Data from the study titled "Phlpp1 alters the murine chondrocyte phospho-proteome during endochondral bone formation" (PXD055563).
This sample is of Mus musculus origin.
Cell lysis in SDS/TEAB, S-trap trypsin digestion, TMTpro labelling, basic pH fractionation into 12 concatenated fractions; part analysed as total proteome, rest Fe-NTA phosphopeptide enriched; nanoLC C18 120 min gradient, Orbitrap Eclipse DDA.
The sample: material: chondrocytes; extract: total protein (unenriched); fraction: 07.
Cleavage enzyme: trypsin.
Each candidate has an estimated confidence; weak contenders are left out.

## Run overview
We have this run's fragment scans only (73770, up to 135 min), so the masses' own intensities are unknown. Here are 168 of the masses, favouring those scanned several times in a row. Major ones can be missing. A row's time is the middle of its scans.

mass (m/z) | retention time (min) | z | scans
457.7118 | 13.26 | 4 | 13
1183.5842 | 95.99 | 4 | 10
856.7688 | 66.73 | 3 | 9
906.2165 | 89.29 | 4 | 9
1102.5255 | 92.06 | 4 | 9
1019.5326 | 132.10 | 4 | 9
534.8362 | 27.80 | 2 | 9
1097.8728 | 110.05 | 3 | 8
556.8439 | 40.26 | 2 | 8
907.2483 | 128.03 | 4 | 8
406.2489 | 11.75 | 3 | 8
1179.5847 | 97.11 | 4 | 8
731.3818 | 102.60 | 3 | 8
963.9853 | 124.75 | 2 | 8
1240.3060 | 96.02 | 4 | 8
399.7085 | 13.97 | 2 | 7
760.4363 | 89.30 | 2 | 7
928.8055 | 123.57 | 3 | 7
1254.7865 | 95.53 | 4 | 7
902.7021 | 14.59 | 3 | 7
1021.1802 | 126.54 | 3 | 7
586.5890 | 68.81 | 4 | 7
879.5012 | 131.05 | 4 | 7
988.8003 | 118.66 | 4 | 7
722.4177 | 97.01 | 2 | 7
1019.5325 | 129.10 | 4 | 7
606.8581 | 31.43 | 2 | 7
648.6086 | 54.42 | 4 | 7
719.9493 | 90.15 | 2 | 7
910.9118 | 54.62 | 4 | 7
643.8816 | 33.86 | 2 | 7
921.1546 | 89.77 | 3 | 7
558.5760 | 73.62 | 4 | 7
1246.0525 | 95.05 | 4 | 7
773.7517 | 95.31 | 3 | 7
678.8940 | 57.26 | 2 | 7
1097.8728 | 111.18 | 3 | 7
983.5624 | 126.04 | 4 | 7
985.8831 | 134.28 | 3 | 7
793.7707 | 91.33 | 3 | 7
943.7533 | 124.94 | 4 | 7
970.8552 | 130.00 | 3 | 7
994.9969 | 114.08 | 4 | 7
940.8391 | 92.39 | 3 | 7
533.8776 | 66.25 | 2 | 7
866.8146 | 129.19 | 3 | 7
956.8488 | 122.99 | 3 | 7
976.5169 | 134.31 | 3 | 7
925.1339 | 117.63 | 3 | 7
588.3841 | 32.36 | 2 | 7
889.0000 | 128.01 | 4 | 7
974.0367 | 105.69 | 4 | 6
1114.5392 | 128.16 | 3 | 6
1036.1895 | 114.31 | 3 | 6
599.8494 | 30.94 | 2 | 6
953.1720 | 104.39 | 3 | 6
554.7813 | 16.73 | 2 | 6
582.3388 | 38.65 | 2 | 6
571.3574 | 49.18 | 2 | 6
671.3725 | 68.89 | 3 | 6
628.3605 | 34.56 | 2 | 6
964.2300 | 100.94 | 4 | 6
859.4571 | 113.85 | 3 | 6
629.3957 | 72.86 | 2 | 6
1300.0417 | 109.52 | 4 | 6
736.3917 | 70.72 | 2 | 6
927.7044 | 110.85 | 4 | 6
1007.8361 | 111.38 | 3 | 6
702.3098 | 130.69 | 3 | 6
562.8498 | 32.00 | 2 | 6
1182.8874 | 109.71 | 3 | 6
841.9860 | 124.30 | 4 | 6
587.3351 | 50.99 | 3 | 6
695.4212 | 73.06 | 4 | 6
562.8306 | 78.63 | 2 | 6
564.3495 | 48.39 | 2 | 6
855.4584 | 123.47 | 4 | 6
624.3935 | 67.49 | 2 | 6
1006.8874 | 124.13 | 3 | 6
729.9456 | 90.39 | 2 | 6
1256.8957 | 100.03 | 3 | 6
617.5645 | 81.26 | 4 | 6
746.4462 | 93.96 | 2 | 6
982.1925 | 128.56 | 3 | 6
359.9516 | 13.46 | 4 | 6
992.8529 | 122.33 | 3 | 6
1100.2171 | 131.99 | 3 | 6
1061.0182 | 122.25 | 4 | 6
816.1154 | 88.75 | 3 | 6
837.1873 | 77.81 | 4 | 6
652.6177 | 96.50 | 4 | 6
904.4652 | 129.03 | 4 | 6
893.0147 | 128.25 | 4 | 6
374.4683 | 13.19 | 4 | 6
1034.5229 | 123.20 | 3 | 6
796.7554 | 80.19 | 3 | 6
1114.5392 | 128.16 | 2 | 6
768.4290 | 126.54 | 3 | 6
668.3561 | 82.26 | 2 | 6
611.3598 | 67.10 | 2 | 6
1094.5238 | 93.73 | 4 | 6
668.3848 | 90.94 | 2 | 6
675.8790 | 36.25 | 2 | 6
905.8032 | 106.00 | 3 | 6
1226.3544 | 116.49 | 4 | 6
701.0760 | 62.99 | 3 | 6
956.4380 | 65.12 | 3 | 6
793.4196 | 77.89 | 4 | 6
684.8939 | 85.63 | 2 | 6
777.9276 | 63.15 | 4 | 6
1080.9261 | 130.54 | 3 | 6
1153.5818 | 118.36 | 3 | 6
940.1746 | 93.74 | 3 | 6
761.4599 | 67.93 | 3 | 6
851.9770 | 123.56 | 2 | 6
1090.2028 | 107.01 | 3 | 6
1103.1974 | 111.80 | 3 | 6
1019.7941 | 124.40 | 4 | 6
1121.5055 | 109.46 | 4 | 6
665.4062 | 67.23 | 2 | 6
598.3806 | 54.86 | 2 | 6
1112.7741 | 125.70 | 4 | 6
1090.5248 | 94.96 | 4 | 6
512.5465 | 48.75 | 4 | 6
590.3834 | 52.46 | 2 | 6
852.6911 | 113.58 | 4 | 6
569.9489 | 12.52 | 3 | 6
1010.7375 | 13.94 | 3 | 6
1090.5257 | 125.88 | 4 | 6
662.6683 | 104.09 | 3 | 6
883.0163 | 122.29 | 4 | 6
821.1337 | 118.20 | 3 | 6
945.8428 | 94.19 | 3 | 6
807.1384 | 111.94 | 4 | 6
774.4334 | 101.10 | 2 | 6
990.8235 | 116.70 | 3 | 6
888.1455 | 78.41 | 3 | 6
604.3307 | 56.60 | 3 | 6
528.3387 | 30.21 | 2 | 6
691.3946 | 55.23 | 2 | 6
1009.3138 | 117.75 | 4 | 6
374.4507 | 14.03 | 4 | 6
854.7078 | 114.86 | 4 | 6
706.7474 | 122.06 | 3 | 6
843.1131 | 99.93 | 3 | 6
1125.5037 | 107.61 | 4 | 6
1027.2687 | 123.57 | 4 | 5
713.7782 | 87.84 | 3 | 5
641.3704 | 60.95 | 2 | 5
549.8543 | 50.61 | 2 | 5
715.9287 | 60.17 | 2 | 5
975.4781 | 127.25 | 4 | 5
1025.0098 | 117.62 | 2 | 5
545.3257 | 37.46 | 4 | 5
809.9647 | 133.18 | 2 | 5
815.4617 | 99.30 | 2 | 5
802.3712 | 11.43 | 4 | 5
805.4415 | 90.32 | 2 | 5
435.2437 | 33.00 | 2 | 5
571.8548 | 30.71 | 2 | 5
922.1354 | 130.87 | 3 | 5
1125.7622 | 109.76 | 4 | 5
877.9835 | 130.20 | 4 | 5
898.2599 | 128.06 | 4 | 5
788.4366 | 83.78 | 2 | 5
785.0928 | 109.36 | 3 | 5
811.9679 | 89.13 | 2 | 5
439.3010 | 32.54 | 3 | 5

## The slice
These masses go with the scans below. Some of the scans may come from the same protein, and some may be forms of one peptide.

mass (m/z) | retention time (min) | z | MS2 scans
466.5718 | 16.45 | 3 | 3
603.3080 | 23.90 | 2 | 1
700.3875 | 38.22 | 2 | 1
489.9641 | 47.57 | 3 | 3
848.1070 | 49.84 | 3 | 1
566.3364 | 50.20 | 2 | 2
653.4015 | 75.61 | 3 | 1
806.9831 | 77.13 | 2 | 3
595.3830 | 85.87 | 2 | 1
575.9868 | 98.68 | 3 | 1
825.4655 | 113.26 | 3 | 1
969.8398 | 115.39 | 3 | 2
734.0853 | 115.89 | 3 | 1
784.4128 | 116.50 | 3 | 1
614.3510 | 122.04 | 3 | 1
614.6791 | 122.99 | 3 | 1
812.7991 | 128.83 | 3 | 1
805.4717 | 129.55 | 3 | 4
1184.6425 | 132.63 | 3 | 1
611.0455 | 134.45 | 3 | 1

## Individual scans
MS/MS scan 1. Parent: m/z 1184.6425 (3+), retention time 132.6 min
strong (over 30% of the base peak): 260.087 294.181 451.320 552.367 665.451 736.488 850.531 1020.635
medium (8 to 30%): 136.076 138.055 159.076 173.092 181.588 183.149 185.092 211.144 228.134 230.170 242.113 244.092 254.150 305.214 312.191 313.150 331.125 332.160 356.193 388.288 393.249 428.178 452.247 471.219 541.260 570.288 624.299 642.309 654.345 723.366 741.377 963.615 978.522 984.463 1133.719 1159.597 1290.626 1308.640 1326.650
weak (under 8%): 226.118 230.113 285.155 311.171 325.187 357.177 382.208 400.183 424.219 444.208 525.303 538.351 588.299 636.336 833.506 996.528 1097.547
Assigned peaks: 451.32 y(1) +K[TMTpro], 552.37 y(2) +T, 665.45 y(3) +L, 736.49 y(4) +A, 850.53 y(5) +N, 963.62 y(6) +L, 1020.64 y(7) +G, 1133.72 y(8) +L, 260.09 b(3) +SGD, 331.13 b(4) +A, 428.18 b(5) +P, 541.26 b(6) +L, 642.31 b(7) +T, 741.38 b(8) +V, 984.46 b(10) +NE, 1097.55 b(11) +L, 1326.65 b(14) +GTA, 833.51 y(5)-NH3, 624.30 b(7)-H2O, 723.37 b(8)-H2O, 1308.64 b(14)-H2O, 400.18 a(5), 159.08 internal GT, 173.09 internal TA, 183.15 internal PL-CO, 211.14 internal PL, 228.13 internal LN, 230.11 internal GTA, 244.09 internal NE, 285.16 internal GLN, 294.18 internal PLT-H2O, 312.19 internal PLT, 356.19 internal GLNA, 357.18 internal NEL, 444.21 internal TVNE, 525.30 internal PLTVN, 654.35 internal PLTVNE, 136.08 Imm-Y, 305.21 whole tag
Call: SGDAPLTVNELGTAYVSATTGAVATALGLNALTK[TMTpro]
ID confidence: near certain
Other possibilities: none found

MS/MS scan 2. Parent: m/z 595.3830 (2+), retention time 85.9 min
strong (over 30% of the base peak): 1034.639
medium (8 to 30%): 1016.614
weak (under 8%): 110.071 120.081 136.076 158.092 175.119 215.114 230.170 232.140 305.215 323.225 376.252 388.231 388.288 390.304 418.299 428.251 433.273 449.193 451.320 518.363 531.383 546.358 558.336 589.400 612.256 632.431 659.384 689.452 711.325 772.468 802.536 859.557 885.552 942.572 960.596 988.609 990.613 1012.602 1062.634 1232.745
Assigned peaks: 175.12 y(1) +R, 232.14 y(2) +G, 388.23 y(4) +GV, 558.34 y(6) +GL, 659.38 y(7) +T, 772.47 y(8) +I, 418.30 b(1) +[TMTpro]-L, 531.38 b(2) +I, 632.43 b(3) +T, 689.45 b(4) +G, 802.54 b(5) +L, 859.56 b(6) +G, 158.09 y(1)-NH3, 215.11 y(2)-NH3, 390.30 a(1), 305.22 whole tag
Call: [TMTpro]-LITGLGVGR
ID confidence: near certain
Other possibilities: none found

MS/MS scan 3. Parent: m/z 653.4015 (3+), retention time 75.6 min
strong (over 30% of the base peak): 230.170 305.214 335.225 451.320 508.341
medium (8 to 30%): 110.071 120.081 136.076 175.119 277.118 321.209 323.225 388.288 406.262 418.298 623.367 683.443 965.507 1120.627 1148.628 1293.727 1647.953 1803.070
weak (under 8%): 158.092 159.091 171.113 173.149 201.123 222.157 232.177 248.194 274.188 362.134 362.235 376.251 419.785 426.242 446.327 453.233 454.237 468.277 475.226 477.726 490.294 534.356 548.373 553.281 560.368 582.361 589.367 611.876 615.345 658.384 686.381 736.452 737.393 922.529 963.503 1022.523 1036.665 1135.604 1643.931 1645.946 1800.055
Assigned peaks: 451.32 y(1) +K[TMTpro], 508.34 y(2) +G, 623.37 y(3) +D, 736.45 y(4) +L, 922.53 y(5) +W, 1120.63 y(7) +PT, 406.26 b(1) +[TMTpro]-T, 419.79 b(2)^2 +K[TMTpro], 1036.67 b(4) +PT, 611.88 b(5)^2 +W, 159.09 Imm-W, 305.21 whole tag
Call: [TMTpro]-TK[TMTpro]PTWLDGK[TMTpro]
ID confidence: near certain
Other possibilities: none found

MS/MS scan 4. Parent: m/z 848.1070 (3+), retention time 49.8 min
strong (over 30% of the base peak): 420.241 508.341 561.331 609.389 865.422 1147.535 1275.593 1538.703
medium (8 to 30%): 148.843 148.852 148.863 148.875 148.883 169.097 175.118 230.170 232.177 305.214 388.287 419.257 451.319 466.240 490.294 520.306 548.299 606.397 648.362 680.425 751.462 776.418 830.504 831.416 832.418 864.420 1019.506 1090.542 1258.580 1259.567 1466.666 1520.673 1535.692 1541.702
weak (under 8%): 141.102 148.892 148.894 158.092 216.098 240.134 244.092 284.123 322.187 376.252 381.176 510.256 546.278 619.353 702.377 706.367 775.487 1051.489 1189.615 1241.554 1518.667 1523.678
Assigned peaks: 451.32 y(1) +K[TMTpro], 508.34 y(2) +G, 609.39 y(3) +T, 680.43 y(4) +A, 751.46 y(5) +A, 419.26 b(1) +[TMTpro]-N, 490.29 b(2) +A, 561.33 b(3) +A, 648.36 b(4) +S, 776.42 b(5) +Q, 1019.51 b(7) +QD, 1090.54 b(8) +A, 1189.62 b(9) +V, 830.50 y(6)-H2O, 240.13 internal PAA, 305.21 whole tag
Call: [TMTpro]-NAASQQDAVTEGAM[Oxidation]PAATGK[TMTpro]
ID confidence: near certain
Other possibilities: none found

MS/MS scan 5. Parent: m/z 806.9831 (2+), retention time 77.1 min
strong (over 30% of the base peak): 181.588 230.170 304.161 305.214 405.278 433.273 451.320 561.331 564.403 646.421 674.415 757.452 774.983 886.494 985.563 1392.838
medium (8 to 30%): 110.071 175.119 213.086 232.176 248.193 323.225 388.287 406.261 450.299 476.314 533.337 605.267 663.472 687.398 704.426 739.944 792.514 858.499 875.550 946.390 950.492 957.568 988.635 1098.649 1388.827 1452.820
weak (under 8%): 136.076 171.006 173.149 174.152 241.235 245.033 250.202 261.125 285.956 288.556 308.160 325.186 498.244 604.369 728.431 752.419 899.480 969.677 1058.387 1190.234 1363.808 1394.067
Assigned peaks: 451.32 y(1) +K[TMTpro], 564.40 y(2) +L, 663.47 y(3) +V, 792.51 y(4) +E, 433.27 b(1) +[TMTpro]-Q, 561.33 b(2) +Q, 674.42 b(3) +L, 950.49 b(5) +M[Oxidation]E, 875.55 y(5)-CH4SO, 988.64 y(6)-CH4SO, 757.45 b(4)-CH4SO, 886.49 b(5)-CH4SO, 985.56 b(6)-CH4SO, 1098.65 b(7)-CH4SO, 405.28 a(1), 533.34 a(2), 646.42 a(3), 774.98 parent-CH4SO^2, 305.21 whole tag
Call: [TMTpro]-QQLM[Oxidation]EVLK[TMTpro]
ID confidence: near certain
Other possibilities: none found

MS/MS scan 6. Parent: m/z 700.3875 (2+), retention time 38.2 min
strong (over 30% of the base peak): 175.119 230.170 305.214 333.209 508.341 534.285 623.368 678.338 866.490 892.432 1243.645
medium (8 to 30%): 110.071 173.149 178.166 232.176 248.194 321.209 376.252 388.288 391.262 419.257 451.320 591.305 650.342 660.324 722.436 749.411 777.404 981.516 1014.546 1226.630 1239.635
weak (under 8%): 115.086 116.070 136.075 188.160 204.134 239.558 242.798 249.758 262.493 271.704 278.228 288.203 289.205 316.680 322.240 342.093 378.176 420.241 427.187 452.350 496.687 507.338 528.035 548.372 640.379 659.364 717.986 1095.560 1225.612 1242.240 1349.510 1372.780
Assigned peaks: 451.32 y(1) +K[TMTpro], 508.34 y(2) +G, 623.37 y(3) +N[Deamidated], 722.44 y(4) +V, 866.49 y(6) +GS, 981.52 y(7) +D, 419.26 b(1) +[TMTpro]-N, 534.29 b(2) +D, 591.31 b(3) +G, 678.34 b(4) +S, 777.40 b(5) +V, 892.43 b(6) +N[Deamidated], 660.32 b(4)-H2O, 391.26 a(1), 650.34 a(4), 749.41 a(5), 305.21 whole tag
Call: [TMTpro]-NDGSVN[Deamidated]GK[TMTpro]
ID confidence: near certain
Other possibilities: none found

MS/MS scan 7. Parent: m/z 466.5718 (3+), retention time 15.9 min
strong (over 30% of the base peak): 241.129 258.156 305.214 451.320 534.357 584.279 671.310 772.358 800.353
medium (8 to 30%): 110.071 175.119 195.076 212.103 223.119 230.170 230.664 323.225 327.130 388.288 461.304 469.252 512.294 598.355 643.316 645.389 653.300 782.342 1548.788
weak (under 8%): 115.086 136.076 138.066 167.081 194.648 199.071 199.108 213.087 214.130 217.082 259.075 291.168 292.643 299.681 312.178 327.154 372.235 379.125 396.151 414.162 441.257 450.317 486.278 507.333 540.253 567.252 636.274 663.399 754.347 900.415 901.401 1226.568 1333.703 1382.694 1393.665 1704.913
Assigned peaks: 451.32 y(1) +K[TMTpro], 598.36 y(2) +M[Oxidation], 299.68 y(2)^2, 258.16 b(2) +TR, 469.25 b(4) +PN, 584.28 b(5) +D, 292.64 b(5)^2, 671.31 b(6) +S, 800.35 b(7) +E, 534.36 y(2)-CH4SO, 291.17 y(2)-NH3^2, 663.40 y(3)-CH4SO, 241.13 b(2)-NH3, 567.25 b(5)-NH3, 653.30 b(6)-H2O, 327.15 b(6)-H2O^2, 782.34 b(7)-H2O, 441.26 a(4), 643.32 a(6), 772.36 a(7), 199.07 internal SE-H2O, 212.10 internal PN, 217.08 internal SE, 327.13 internal PND, 414.16 internal PNDS, 305.21 whole tag
Call: TRPNDSEM[Oxidation]K[TMTpro]
ID confidence: near certain
Other possibilities: none found

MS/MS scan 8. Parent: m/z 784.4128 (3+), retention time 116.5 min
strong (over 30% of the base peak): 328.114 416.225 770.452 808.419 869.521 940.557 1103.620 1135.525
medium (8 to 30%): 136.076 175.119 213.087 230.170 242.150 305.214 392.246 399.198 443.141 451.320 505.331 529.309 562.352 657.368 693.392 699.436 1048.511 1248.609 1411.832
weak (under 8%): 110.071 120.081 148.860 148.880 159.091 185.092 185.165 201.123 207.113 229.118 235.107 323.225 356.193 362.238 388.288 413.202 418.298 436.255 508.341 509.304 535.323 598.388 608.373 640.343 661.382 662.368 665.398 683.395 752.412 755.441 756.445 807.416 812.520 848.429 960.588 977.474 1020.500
Assigned peaks: 175.12 y(1) +R, 416.23 y(4) +PGS, 529.31 y(5) +I, 657.37 y(6) +Q, 770.45 y(7) +I, 869.52 y(8) +V, 940.56 y(9) +A, 1103.62 y(10) +Y, 392.25 b(1) +[TMTpro]-S, 505.33 b(2) +I, 562.35 b(3) +G, 693.39 b(4) +M, 808.42 b(5) +D, 1020.50 b(7) +PD, 1135.53 b(8) +D, 1248.61 b(9) +I, 399.20 y(4)-NH3, 640.34 y(6)-NH3, 665.40 a(4), 185.09 internal DP-CO, 201.12 internal DI-CO, 207.11 internal YA-CO, 213.09 internal DP, 229.12 internal DI, 235.11 internal YA, 242.15 internal IQ, 328.11 internal DPD, 443.14 internal DPDD, 136.08 Imm-Y, 305.21 whole tag
Call: [TMTpro]-SIGMDPDDIYAVIQIPGSR
ID confidence: near certain
Other possibilities: none found
Likely co-fragmented peptide: [TMTpro]-GFVFITFK[TMTpro] (2+, m/z 783.98): 451.32 y(1), 509.30 b(2), 598.39 y(2), 608.37 b(3), 699.44 y(3), 755.44 b(4), 812.52 y(4)

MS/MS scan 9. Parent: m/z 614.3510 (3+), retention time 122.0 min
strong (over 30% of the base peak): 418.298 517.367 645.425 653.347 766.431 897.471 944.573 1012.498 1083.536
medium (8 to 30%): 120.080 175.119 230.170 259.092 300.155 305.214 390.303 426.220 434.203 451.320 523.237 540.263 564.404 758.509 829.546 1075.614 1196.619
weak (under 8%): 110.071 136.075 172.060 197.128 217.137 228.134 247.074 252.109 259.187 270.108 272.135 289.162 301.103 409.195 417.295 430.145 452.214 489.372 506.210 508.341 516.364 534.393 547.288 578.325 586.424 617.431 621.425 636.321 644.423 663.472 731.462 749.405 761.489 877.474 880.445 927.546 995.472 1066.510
Assigned peaks: 175.12 y(1) +R, 289.16 y(2) +N, 426.22 y(3) +H, 540.26 y(4) +N, 653.35 y(5) +L, 766.43 y(6) +L, 897.47 y(7) +M, 1012.50 y(8) +D, 1083.54 y(9) +A, 1196.62 y(10) +L, 418.30 b(1) +[TMTpro]-L, 517.37 b(2) +V, 645.43 b(3) +Q, 758.51 b(4) +L, 829.55 b(5) +A, 944.57 b(6) +D, 1075.61 b(7) +M, 272.14 y(2)-NH3, 409.20 y(3)-NH3, 523.24 y(4)-NH3, 636.32 y(5)-NH3, 749.41 y(6)-NH3, 880.45 y(7)-NH3, 995.47 y(8)-NH3, 1066.51 y(9)-NH3, 927.55 b(6)-NH3, 390.30 a(1), 489.37 a(2), 617.43 a(3), 228.13 internal VQ, 247.07 internal DM, 252.11 internal NH, 300.16 internal LAD, 110.07 Imm-H, 305.21 whole tag
Call: [TMTpro]-LVQLADMLLNHNR
ID confidence: near certain
Other possibilities: none found

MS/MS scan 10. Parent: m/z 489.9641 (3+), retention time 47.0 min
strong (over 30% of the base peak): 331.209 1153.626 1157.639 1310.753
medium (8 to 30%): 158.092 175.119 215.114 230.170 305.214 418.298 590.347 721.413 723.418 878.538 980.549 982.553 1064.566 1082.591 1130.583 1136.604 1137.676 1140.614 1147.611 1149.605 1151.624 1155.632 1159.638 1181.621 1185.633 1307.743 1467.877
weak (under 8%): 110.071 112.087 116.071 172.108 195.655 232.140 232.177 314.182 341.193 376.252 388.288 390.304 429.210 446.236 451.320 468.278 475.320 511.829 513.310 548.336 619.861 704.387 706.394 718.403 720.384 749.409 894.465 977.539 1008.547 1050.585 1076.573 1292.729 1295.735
Assigned peaks: 175.12 y(1) +R, 232.14 y(2) +G, 331.21 y(3) +V, 446.24 y(4) +D, 878.54 y(5) +K[TMTpro], 1050.59 y(7) +GD, 418.30 b(1) +[TMTpro]-I, 475.32 b(2) +G, 590.35 b(3) +D, 511.83 b(4)^2 +K[TMTpro], 1137.68 b(5) +D, 158.09 y(1)-NH3, 215.11 y(2)-NH3, 314.18 y(3)-NH3, 429.21 y(4)-NH3, 390.30 a(1), 1467.88 parent, 720.38 internal GDK[TMTpro]D, 112.09 Imm-R-NH3, 305.21 whole tag
Call: [TMTpro]-IGDK[TMTpro]DVGR
ID confidence: near certain
Other possibilities: none found

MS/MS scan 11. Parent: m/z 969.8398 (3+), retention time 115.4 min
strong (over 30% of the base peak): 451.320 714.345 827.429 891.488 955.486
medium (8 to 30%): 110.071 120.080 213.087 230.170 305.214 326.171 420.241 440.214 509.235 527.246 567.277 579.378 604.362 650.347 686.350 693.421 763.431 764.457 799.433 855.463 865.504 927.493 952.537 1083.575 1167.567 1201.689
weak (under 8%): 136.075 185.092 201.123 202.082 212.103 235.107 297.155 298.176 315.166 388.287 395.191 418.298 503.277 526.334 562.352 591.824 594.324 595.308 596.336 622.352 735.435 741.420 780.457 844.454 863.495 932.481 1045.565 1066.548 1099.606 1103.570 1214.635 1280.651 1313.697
Assigned peaks: 451.32 y(1) +K[TMTpro], 579.38 y(2) +Q, 693.42 y(3) +N, 764.46 y(4) +A, 865.50 y(5) +T, 952.54 y(6) +S, 1099.61 y(7) +F, 1214.64 y(8) +D, 1313.70 y(9) +V, 420.24 b(1) +[TMTpro]-D, 567.28 b(2) +M[Oxidation], 714.35 b(3) +F, 827.43 b(4) +L, 955.49 b(5) +Q, 1167.57 b(7) +PD, 1280.65 b(8) +L, 562.35 y(2)-NH3, 503.28 b(2)-CH4SO, 650.35 b(3)-CH4SO, 763.43 b(4)-CH4SO, 891.49 b(5)-CH4SO, 1103.57 b(7)-CH4SO, 686.35 a(3), 799.43 a(4), 927.49 a(5), 185.09 internal PD-CO, 201.12 internal SL, 202.08 internal NS, 213.09 internal PD, 235.11 internal FS, 297.16 internal LNS-H2O, 315.17 internal LNS, 326.17 internal PDL, 440.21 internal PDLN, 527.25 internal PDLNS, 120.08 Imm-F, 305.21 whole tag
Call: [TMTpro]-DM[Oxidation]FLQPDLNSLVDFSTANQK[TMTpro]
ID confidence: near certain
Other possibilities: none found

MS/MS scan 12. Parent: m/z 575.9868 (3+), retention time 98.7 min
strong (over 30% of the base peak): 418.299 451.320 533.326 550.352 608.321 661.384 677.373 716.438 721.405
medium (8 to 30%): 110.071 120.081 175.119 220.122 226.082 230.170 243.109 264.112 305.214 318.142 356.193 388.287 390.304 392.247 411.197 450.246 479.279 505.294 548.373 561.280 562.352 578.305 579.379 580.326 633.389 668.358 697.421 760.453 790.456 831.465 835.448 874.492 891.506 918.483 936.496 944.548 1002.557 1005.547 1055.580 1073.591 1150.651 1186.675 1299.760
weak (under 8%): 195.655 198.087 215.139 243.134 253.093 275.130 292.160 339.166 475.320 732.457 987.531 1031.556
Assigned peaks: 175.12 y(1) +R, 450.25 y(3) +QF, 578.31 y(4) +Q, 677.37 y(5) +V, 790.46 y(6) +I, 891.51 y(7) +T, 1005.55 y(8) +N, 392.25 b(1) +[TMTpro]-S, 479.28 b(2) +S, 608.32 b(3) +E, 721.41 b(4) +L, 835.45 b(5) +N, 936.50 b(6) +T, 561.28 y(4)-NH3, 987.53 y(8)-H2O, 918.48 b(6)-H2O, 580.33 a(3), 356.19 internal VQQ, 120.08 Imm-F, 305.21 whole tag
Call: [TMTpro]-SSELNTIVQQFR
ID confidence: near certain
Other possibilities: none found
Likely co-fragmented peptide: [TMTpro]-IDQVNQLLELDHQK[TMTpro] (4+, m/z 576.08): 451.32 y(1), 533.33 b(2), 579.38 y(2), 661.38 b(3), 716.44 y(3), 760.45 b(4), 831.47 y(4), 874.49 b(5), 944.55 y(5), 1002.56 b(6), 1073.59 y(6), 1186.68 y(7), 1299.76 y(8)

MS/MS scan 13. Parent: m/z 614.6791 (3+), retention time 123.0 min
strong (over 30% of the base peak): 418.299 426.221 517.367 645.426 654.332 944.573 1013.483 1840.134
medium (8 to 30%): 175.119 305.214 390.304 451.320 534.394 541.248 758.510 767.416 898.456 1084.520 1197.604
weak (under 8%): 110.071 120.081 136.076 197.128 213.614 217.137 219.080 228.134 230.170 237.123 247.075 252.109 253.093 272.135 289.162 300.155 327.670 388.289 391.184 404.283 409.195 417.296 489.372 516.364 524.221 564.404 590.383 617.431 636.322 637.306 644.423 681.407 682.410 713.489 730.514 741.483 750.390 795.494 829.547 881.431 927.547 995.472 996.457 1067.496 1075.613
Against scan 9, this peptide measures about 0.98 Da heavier. Recurring here: that scan's b(3), b(4), b(5), b(6), b(7), y(1), y(2) and y(3). Shifted by that mass: that scan's y(4) to 541.25, y(5) to 654.33, y(6) to 767.42, y(7) to 898.46, y(8) to 1013.48.
Assigned peaks: 175.12 y(1) +R, 289.16 y(2) +N, 426.22 y(3) +H, 213.61 y(3)^2, 541.25 y(4) +N[Deamidated], 654.33 y(5) +L, 327.67 y(5)^2, 767.42 y(6) +L, 898.46 y(7) +M, 1013.48 y(8) +D, 1084.52 y(9) +A, 1197.60 y(10) +L, 418.30 b(1) +[TMTpro]-L, 517.37 b(2) +V, 645.43 b(3) +Q, 758.51 b(4) +L, 829.55 b(5) +A, 944.57 b(6) +D, 1075.61 b(7) +M, 272.14 y(2)-NH3, 409.20 y(3)-NH3, 524.22 y(4)-NH3, 637.31 y(5)-NH3, 750.39 y(6)-NH3, 881.43 y(7)-NH3, 995.47 y(8)-H2O, 996.46 y(8)-NH3, 1067.50 y(9)-NH3, 741.48 b(4)-NH3, 927.55 b(6)-NH3, 390.30 a(1), 489.37 a(2), 617.43 a(3), 730.51 a(4), 219.08 internal DM-CO, 228.13 internal VQ, 247.08 internal DM, 252.11 internal HN, 253.09 internal N[Deamidated]H, 300.16 internal LAD, 110.07 Imm-H, 305.21 whole tag
Call: [TMTpro]-LVQLADMLLN[Deamidated]HNR
ID confidence: near certain
Other possibilities: none found

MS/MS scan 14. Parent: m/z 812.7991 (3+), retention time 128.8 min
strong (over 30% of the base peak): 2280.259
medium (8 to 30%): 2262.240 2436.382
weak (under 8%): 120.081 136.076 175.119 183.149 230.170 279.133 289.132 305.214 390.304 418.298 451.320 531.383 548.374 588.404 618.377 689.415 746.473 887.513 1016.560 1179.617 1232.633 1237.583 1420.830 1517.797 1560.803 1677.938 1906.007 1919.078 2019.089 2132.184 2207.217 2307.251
Assigned peaks: 175.12 y(1) +R, 887.51 y(7), 1016.56 y(8) +E, 1906.01 y(17), 2019.09 y(18) +L, 418.30 b(1) +[TMTpro]-L, 531.38 b(2) +L, 588.40 b(3) +G, 746.47 b(5) +AS, 1420.83 b(11), 1677.94 b(13) +EQ, 1919.08 b(15) +LQ, 289.13 y(2)-NH3, 1237.58 y(10)-NH3, 1560.80 y(13)-NH3, 390.30 a(1), 2436.38 parent, 305.21 whole tag
Call: [TMTpro]-LLGASLPLLSEEQLQLVMR with a sodium ion in place of a proton (+21.982 Da); the site is not settled
ID confidence: very likely
Other possibilities: none found

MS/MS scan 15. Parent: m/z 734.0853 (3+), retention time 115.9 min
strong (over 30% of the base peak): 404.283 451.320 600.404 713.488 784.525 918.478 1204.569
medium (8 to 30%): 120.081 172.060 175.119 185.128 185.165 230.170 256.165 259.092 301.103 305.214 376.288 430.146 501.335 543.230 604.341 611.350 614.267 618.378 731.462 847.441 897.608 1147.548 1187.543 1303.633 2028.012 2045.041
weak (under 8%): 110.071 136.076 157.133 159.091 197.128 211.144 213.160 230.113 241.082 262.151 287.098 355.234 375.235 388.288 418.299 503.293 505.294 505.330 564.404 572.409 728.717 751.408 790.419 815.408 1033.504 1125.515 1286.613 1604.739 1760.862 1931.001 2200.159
Assigned peaks: 175.12 y(1) +R, 262.15 y(2) +S, 375.24 y(3) +I, 503.29 y(4) +Q, 604.34 y(5) +T, 790.42 y(6) +W, 847.44 y(7) +G, 918.48 y(8) +A, 1033.50 y(9) +D, 1147.55 y(10) +N, 1204.57 y(11) +G, 1303.63 y(12) +V, 404.28 b(1) +[TMTpro]-V, 501.34 b(2) +P, 600.40 b(3) +V, 713.49 b(4) +I, 784.53 b(5) +A, 897.61 b(6) +L, 1187.54 y(11)-NH3, 1286.61 y(12)-NH3, 376.29 a(1), 572.41 a(3), 157.13 internal IA-CO, 185.13 internal IA, 185.17 internal VI-CO, 197.13 internal PV, 213.16 internal VI, 230.11 internal TQ, 287.10 internal GND, 159.09 Imm-W, 305.21 whole tag
Call: [TMTpro]-VPVIALVGNDAGWTQISR
ID confidence: near certain
Other possibilities: none found

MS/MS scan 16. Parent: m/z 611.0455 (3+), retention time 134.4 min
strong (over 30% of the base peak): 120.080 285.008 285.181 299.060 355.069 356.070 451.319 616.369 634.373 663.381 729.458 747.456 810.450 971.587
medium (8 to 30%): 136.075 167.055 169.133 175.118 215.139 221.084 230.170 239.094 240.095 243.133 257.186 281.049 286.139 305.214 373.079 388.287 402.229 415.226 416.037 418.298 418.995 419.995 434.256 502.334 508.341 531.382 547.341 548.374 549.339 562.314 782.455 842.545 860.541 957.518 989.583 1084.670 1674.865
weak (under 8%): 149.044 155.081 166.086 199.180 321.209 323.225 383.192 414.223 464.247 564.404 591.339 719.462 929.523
Assigned peaks: 175.12 y(1) +R, 502.33 y(4) +TLL, 729.46 y(6) +LN, 842.55 y(7) +L, 971.59 y(8) +E, 1084.67 y(9) +L, 434.26 b(1) +[TMTpro]-E, 547.34 b(2) +L, 634.37 b(3) +S, 747.46 b(4) +I, 860.54 b(5) +L, 989.58 b(6) +E, 719.46 a(4), 305.21 whole tag
Call: [TMTpro]-ELSILELLNTLLR
ID confidence: near certain
Other possibilities: none found

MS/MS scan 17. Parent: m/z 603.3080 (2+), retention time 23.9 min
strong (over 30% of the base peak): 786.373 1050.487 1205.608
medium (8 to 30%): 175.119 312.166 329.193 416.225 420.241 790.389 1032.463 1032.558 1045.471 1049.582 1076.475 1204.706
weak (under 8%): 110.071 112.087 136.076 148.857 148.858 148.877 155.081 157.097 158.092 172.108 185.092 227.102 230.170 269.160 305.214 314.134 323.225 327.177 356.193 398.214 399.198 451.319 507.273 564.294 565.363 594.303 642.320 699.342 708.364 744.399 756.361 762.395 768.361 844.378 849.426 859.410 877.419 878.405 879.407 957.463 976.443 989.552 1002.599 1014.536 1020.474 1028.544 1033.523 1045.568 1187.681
Assigned peaks: 175.12 y(1) +R, 329.19 y(3) +PG, 416.23 y(4) +S, 642.32 y(6) +PE, 699.34 y(7) +G, 786.37 y(8) +S, 420.24 b(1) +[TMTpro]-D, 507.27 b(2) +S, 564.29 b(3) +G, 790.39 b(5) +PE, 877.42 b(6) +S, 158.09 y(1)-NH3, 312.17 y(3)-NH3, 398.21 y(4)-H2O, 399.20 y(4)-NH3, 768.36 y(8)-H2O, 859.41 b(6)-H2O, 762.40 a(5), 849.43 a(6), 594.30 parent-H2O^2, 1205.61 parent, 314.13 internal PES, 112.09 Imm-R-NH3, 305.21 whole tag
Call: [TMTpro]-DSGPESPGR
ID confidence: near certain
Other possibilities: none found

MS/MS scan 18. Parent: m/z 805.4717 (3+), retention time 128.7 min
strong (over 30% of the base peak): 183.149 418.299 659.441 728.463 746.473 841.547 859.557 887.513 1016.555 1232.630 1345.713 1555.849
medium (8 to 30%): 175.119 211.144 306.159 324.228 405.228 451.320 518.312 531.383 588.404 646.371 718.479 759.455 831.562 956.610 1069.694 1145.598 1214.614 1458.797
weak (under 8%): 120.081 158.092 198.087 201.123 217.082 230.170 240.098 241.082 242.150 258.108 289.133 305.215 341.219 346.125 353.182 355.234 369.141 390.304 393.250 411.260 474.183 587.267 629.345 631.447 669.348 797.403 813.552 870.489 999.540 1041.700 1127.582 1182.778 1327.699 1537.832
Against scan 14, this peptide measures about 21.98 Da lighter. Shared peaks include scan 14's b(1), b(2), b(3), b(5), y(1), y(7) and y(8).
Assigned peaks: 175.12 y(1) +R, 306.16 y(2) +M, 405.23 y(3) +V, 518.31 y(4) +L, 646.37 y(5) +Q, 759.46 y(6) +L, 887.51 y(7) +Q, 1016.56 y(8) +E, 1145.60 y(9) +E, 1232.63 y(10) +S, 1345.71 y(11) +L, 1458.80 y(12) +L, 1555.85 y(13) +P, 418.30 b(1) +[TMTpro]-L, 531.38 b(2) +L, 588.40 b(3) +G, 659.44 b(4) +A, 746.47 b(5) +S, 859.56 b(6) +L, 956.61 b(7) +P, 1069.69 b(8) +L, 1182.78 b(9) +L, 158.09 y(1)-NH3, 289.13 y(2)-NH3, 629.35 y(5)-NH3, 870.49 y(7)-NH3, 1127.58 y(9)-H2O, 1214.61 y(10)-H2O, 1327.70 y(11)-H2O, 1537.83 y(13)-H2O, 728.46 b(5)-H2O, 841.55 b(6)-H2O, 390.30 a(1), 631.45 a(4), 718.48 a(5), 831.56 a(6), 1041.70 a(8), 183.15 internal LP-CO, 201.12 internal SL, 211.14 internal LP, 217.08 internal SE, 240.10 internal EQ-H2O, 242.15 internal QL, 258.11 internal EQ, 324.23 internal LPL, 341.22 internal QLV, 346.13 internal SEE, 355.23 internal LQL, 411.26 internal SLPL, 474.18 internal SEEQ, 669.35 internal PLLSEE, 305.22 whole tag
Call: [TMTpro]-LLGASLPLLSEEQLQLVMR
ID confidence: near certain
Other possibilities: none found

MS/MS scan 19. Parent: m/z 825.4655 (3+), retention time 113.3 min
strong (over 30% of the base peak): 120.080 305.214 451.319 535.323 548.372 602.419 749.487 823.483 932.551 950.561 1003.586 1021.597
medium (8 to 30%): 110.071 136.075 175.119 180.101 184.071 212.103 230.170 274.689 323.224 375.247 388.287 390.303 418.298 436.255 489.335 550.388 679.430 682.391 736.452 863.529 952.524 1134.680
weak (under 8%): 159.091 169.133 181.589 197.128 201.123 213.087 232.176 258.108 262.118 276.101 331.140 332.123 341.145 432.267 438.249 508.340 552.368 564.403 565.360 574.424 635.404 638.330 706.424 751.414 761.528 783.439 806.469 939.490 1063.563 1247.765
Assigned peaks: 451.32 y(1) +K[TMTpro], 550.39 y(2) +V, 679.43 y(3) +E, 736.45 y(4) +G, 823.48 y(5) +S, 952.52 y(6) +E, 418.30 b(1) +[TMTpro]-L, 489.34 b(2) +A, 602.42 b(3) +L, 749.49 b(4) +F, 863.53 b(5) +N, 950.56 b(6) +S, 1021.60 b(7) +A, 1134.68 b(8) +I, 1247.77 b(9) +L, 1063.56 y(7)-NH3, 932.55 b(6)-H2O, 1003.59 b(7)-H2O, 390.30 a(1), 574.42 a(3), 258.11 internal QE, 262.12 internal FN, 276.10 internal M[Oxidation]Q, 120.08 Imm-F, 305.21 whole tag
Call: [TMTpro]-LALFNSAILM[Oxidation]QESGEVK[TMTpro]
ID confidence: near certain
Other possibilities: none found

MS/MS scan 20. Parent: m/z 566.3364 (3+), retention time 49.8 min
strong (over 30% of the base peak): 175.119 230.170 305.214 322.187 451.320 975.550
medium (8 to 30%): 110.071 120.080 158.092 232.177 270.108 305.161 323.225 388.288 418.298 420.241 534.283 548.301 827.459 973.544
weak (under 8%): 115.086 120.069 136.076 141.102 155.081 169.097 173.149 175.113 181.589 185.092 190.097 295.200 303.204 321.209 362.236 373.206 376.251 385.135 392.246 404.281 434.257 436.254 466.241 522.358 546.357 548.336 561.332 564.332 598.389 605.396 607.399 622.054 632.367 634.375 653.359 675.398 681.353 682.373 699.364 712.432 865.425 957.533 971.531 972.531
Assigned peaks: none made
Call: no peptide assigned

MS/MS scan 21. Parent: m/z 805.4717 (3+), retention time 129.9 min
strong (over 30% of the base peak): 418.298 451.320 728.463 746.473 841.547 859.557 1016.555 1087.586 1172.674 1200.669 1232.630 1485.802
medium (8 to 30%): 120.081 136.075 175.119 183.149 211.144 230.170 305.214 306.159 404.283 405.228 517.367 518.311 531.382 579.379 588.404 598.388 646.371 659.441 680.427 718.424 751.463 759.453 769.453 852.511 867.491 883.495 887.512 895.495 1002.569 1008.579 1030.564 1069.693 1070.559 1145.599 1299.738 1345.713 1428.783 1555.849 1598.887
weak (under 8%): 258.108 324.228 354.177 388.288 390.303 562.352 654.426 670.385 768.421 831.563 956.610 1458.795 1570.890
The same precursor as scan 18. The peaks in common include that scan's y(6), y(7), y(8), y(9), y(10), y(11), y(12) and y(13).
Assigned peaks: 175.12 y(1) +R, 306.16 y(2) +M, 405.23 y(3) +V, 518.31 y(4) +L, 646.37 y(5) +Q, 759.45 y(6) +L, 887.51 y(7) +Q, 1016.56 y(8) +E, 1145.60 y(9) +E, 1232.63 y(10) +S, 1345.71 y(11) +L, 1458.80 y(12) +L, 1555.85 y(13) +P, 418.30 b(1) +[TMTpro]-L, 531.38 b(2) +L, 588.40 b(3) +G, 659.44 b(4) +A, 746.47 b(5) +S, 859.56 b(6) +L, 956.61 b(7) +P, 1069.69 b(8) +L, 728.46 b(5)-H2O, 841.55 b(6)-H2O, 390.30 a(1), 831.56 a(6), 183.15 internal LP-CO, 211.14 internal LP, 258.11 internal EQ, 324.23 internal LPL, 305.21 whole tag
Call: [TMTpro]-LLGASLPLLSEEQLQLVMR
ID confidence: near certain
Other possibilities: none found

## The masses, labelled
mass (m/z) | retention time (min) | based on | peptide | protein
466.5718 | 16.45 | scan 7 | TRPNDSEM[Oxidation]K[TMTpro] | Mybbp1a
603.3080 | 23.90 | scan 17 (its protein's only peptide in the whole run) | [TMTpro]-DSGPESPGR | Prune2 (rests on one peptide)
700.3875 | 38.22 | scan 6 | [TMTpro]-NDGSVN[Deamidated]GK[TMTpro] | Tbcb
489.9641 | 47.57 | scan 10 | [TMTpro]-IGDK[TMTpro]DVGR | Ppic
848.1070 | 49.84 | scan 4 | [TMTpro]-NAASQQDAVTEGAM[Oxidation]PAATGK[TMTpro] | Mybbp1a
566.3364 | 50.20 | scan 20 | unknown | -
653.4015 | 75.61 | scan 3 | [TMTpro]-TK[TMTpro]PTWLDGK[TMTpro] | Ppic
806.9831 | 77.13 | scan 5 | [TMTpro]-QQLM[Oxidation]EVLK[TMTpro] | Mybbp1a
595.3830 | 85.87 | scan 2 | [TMTpro]-LITGLGVGR | Mybbp1a
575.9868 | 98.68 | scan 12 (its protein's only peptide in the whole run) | [TMTpro]-SSELNTIVQQFR | Mgat4a (rests on one peptide)
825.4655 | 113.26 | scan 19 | [TMTpro]-LALFNSAILM[Oxidation]QESGEVK[TMTpro] | Tmtc3
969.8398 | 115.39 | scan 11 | [TMTpro]-DM[Oxidation]FLQPDLNSLVDFSTANQK[TMTpro] | Mybbp1a
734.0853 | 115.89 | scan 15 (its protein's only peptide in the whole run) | [TMTpro]-VPVIALVGNDAGWTQISR | Ilvbl (rests on one peptide)
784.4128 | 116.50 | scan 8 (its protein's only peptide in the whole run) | [TMTpro]-SIGMDPDDIYAVIQIPGSR | Zcchc3 (rests on one peptide)
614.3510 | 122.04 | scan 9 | [TMTpro]-LVQLADMLLNHNR | Mybbp1a
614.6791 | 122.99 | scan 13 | [TMTpro]-LVQLADMLLN[Deamidated]HNR | Mybbp1a
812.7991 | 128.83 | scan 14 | [TMTpro]-LLGASLPLLSEEQLQLVMR and a sodium ion in place of a proton (+21.982 Da), position not fixed by the fragments | Mybbp1a
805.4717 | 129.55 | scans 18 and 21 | [TMTpro]-LLGASLPLLSEEQLQLVMR | Mybbp1a
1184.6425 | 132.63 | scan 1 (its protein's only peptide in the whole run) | SGDAPLTVNELGTAYVSATTGAVATALGLNALTK[TMTpro] | Sfxn1 (rests on one peptide)
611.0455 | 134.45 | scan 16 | [TMTpro]-ELSILELLNTLLR | Mybbp1a

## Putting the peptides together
- Scans 2, 4, 5, 7, 9, 11, 13, 14, 16, 18 and 21: 8 peptides of Myb-binding protein 1A (Mybbp1a, Q7TPV4). These scans cover residues 61-69, 75-83, 306-324, 410-429, 543-555, 757-764, 1079-1091 and 1195-1214 of its 1344 residues.
- Scans 3 and 10: 2 peptides of Peptidyl-prolyl cis-trans isomerase C (Ppic, P30412). These scans cover residues 46-53 and 151-159 of its 212 residues.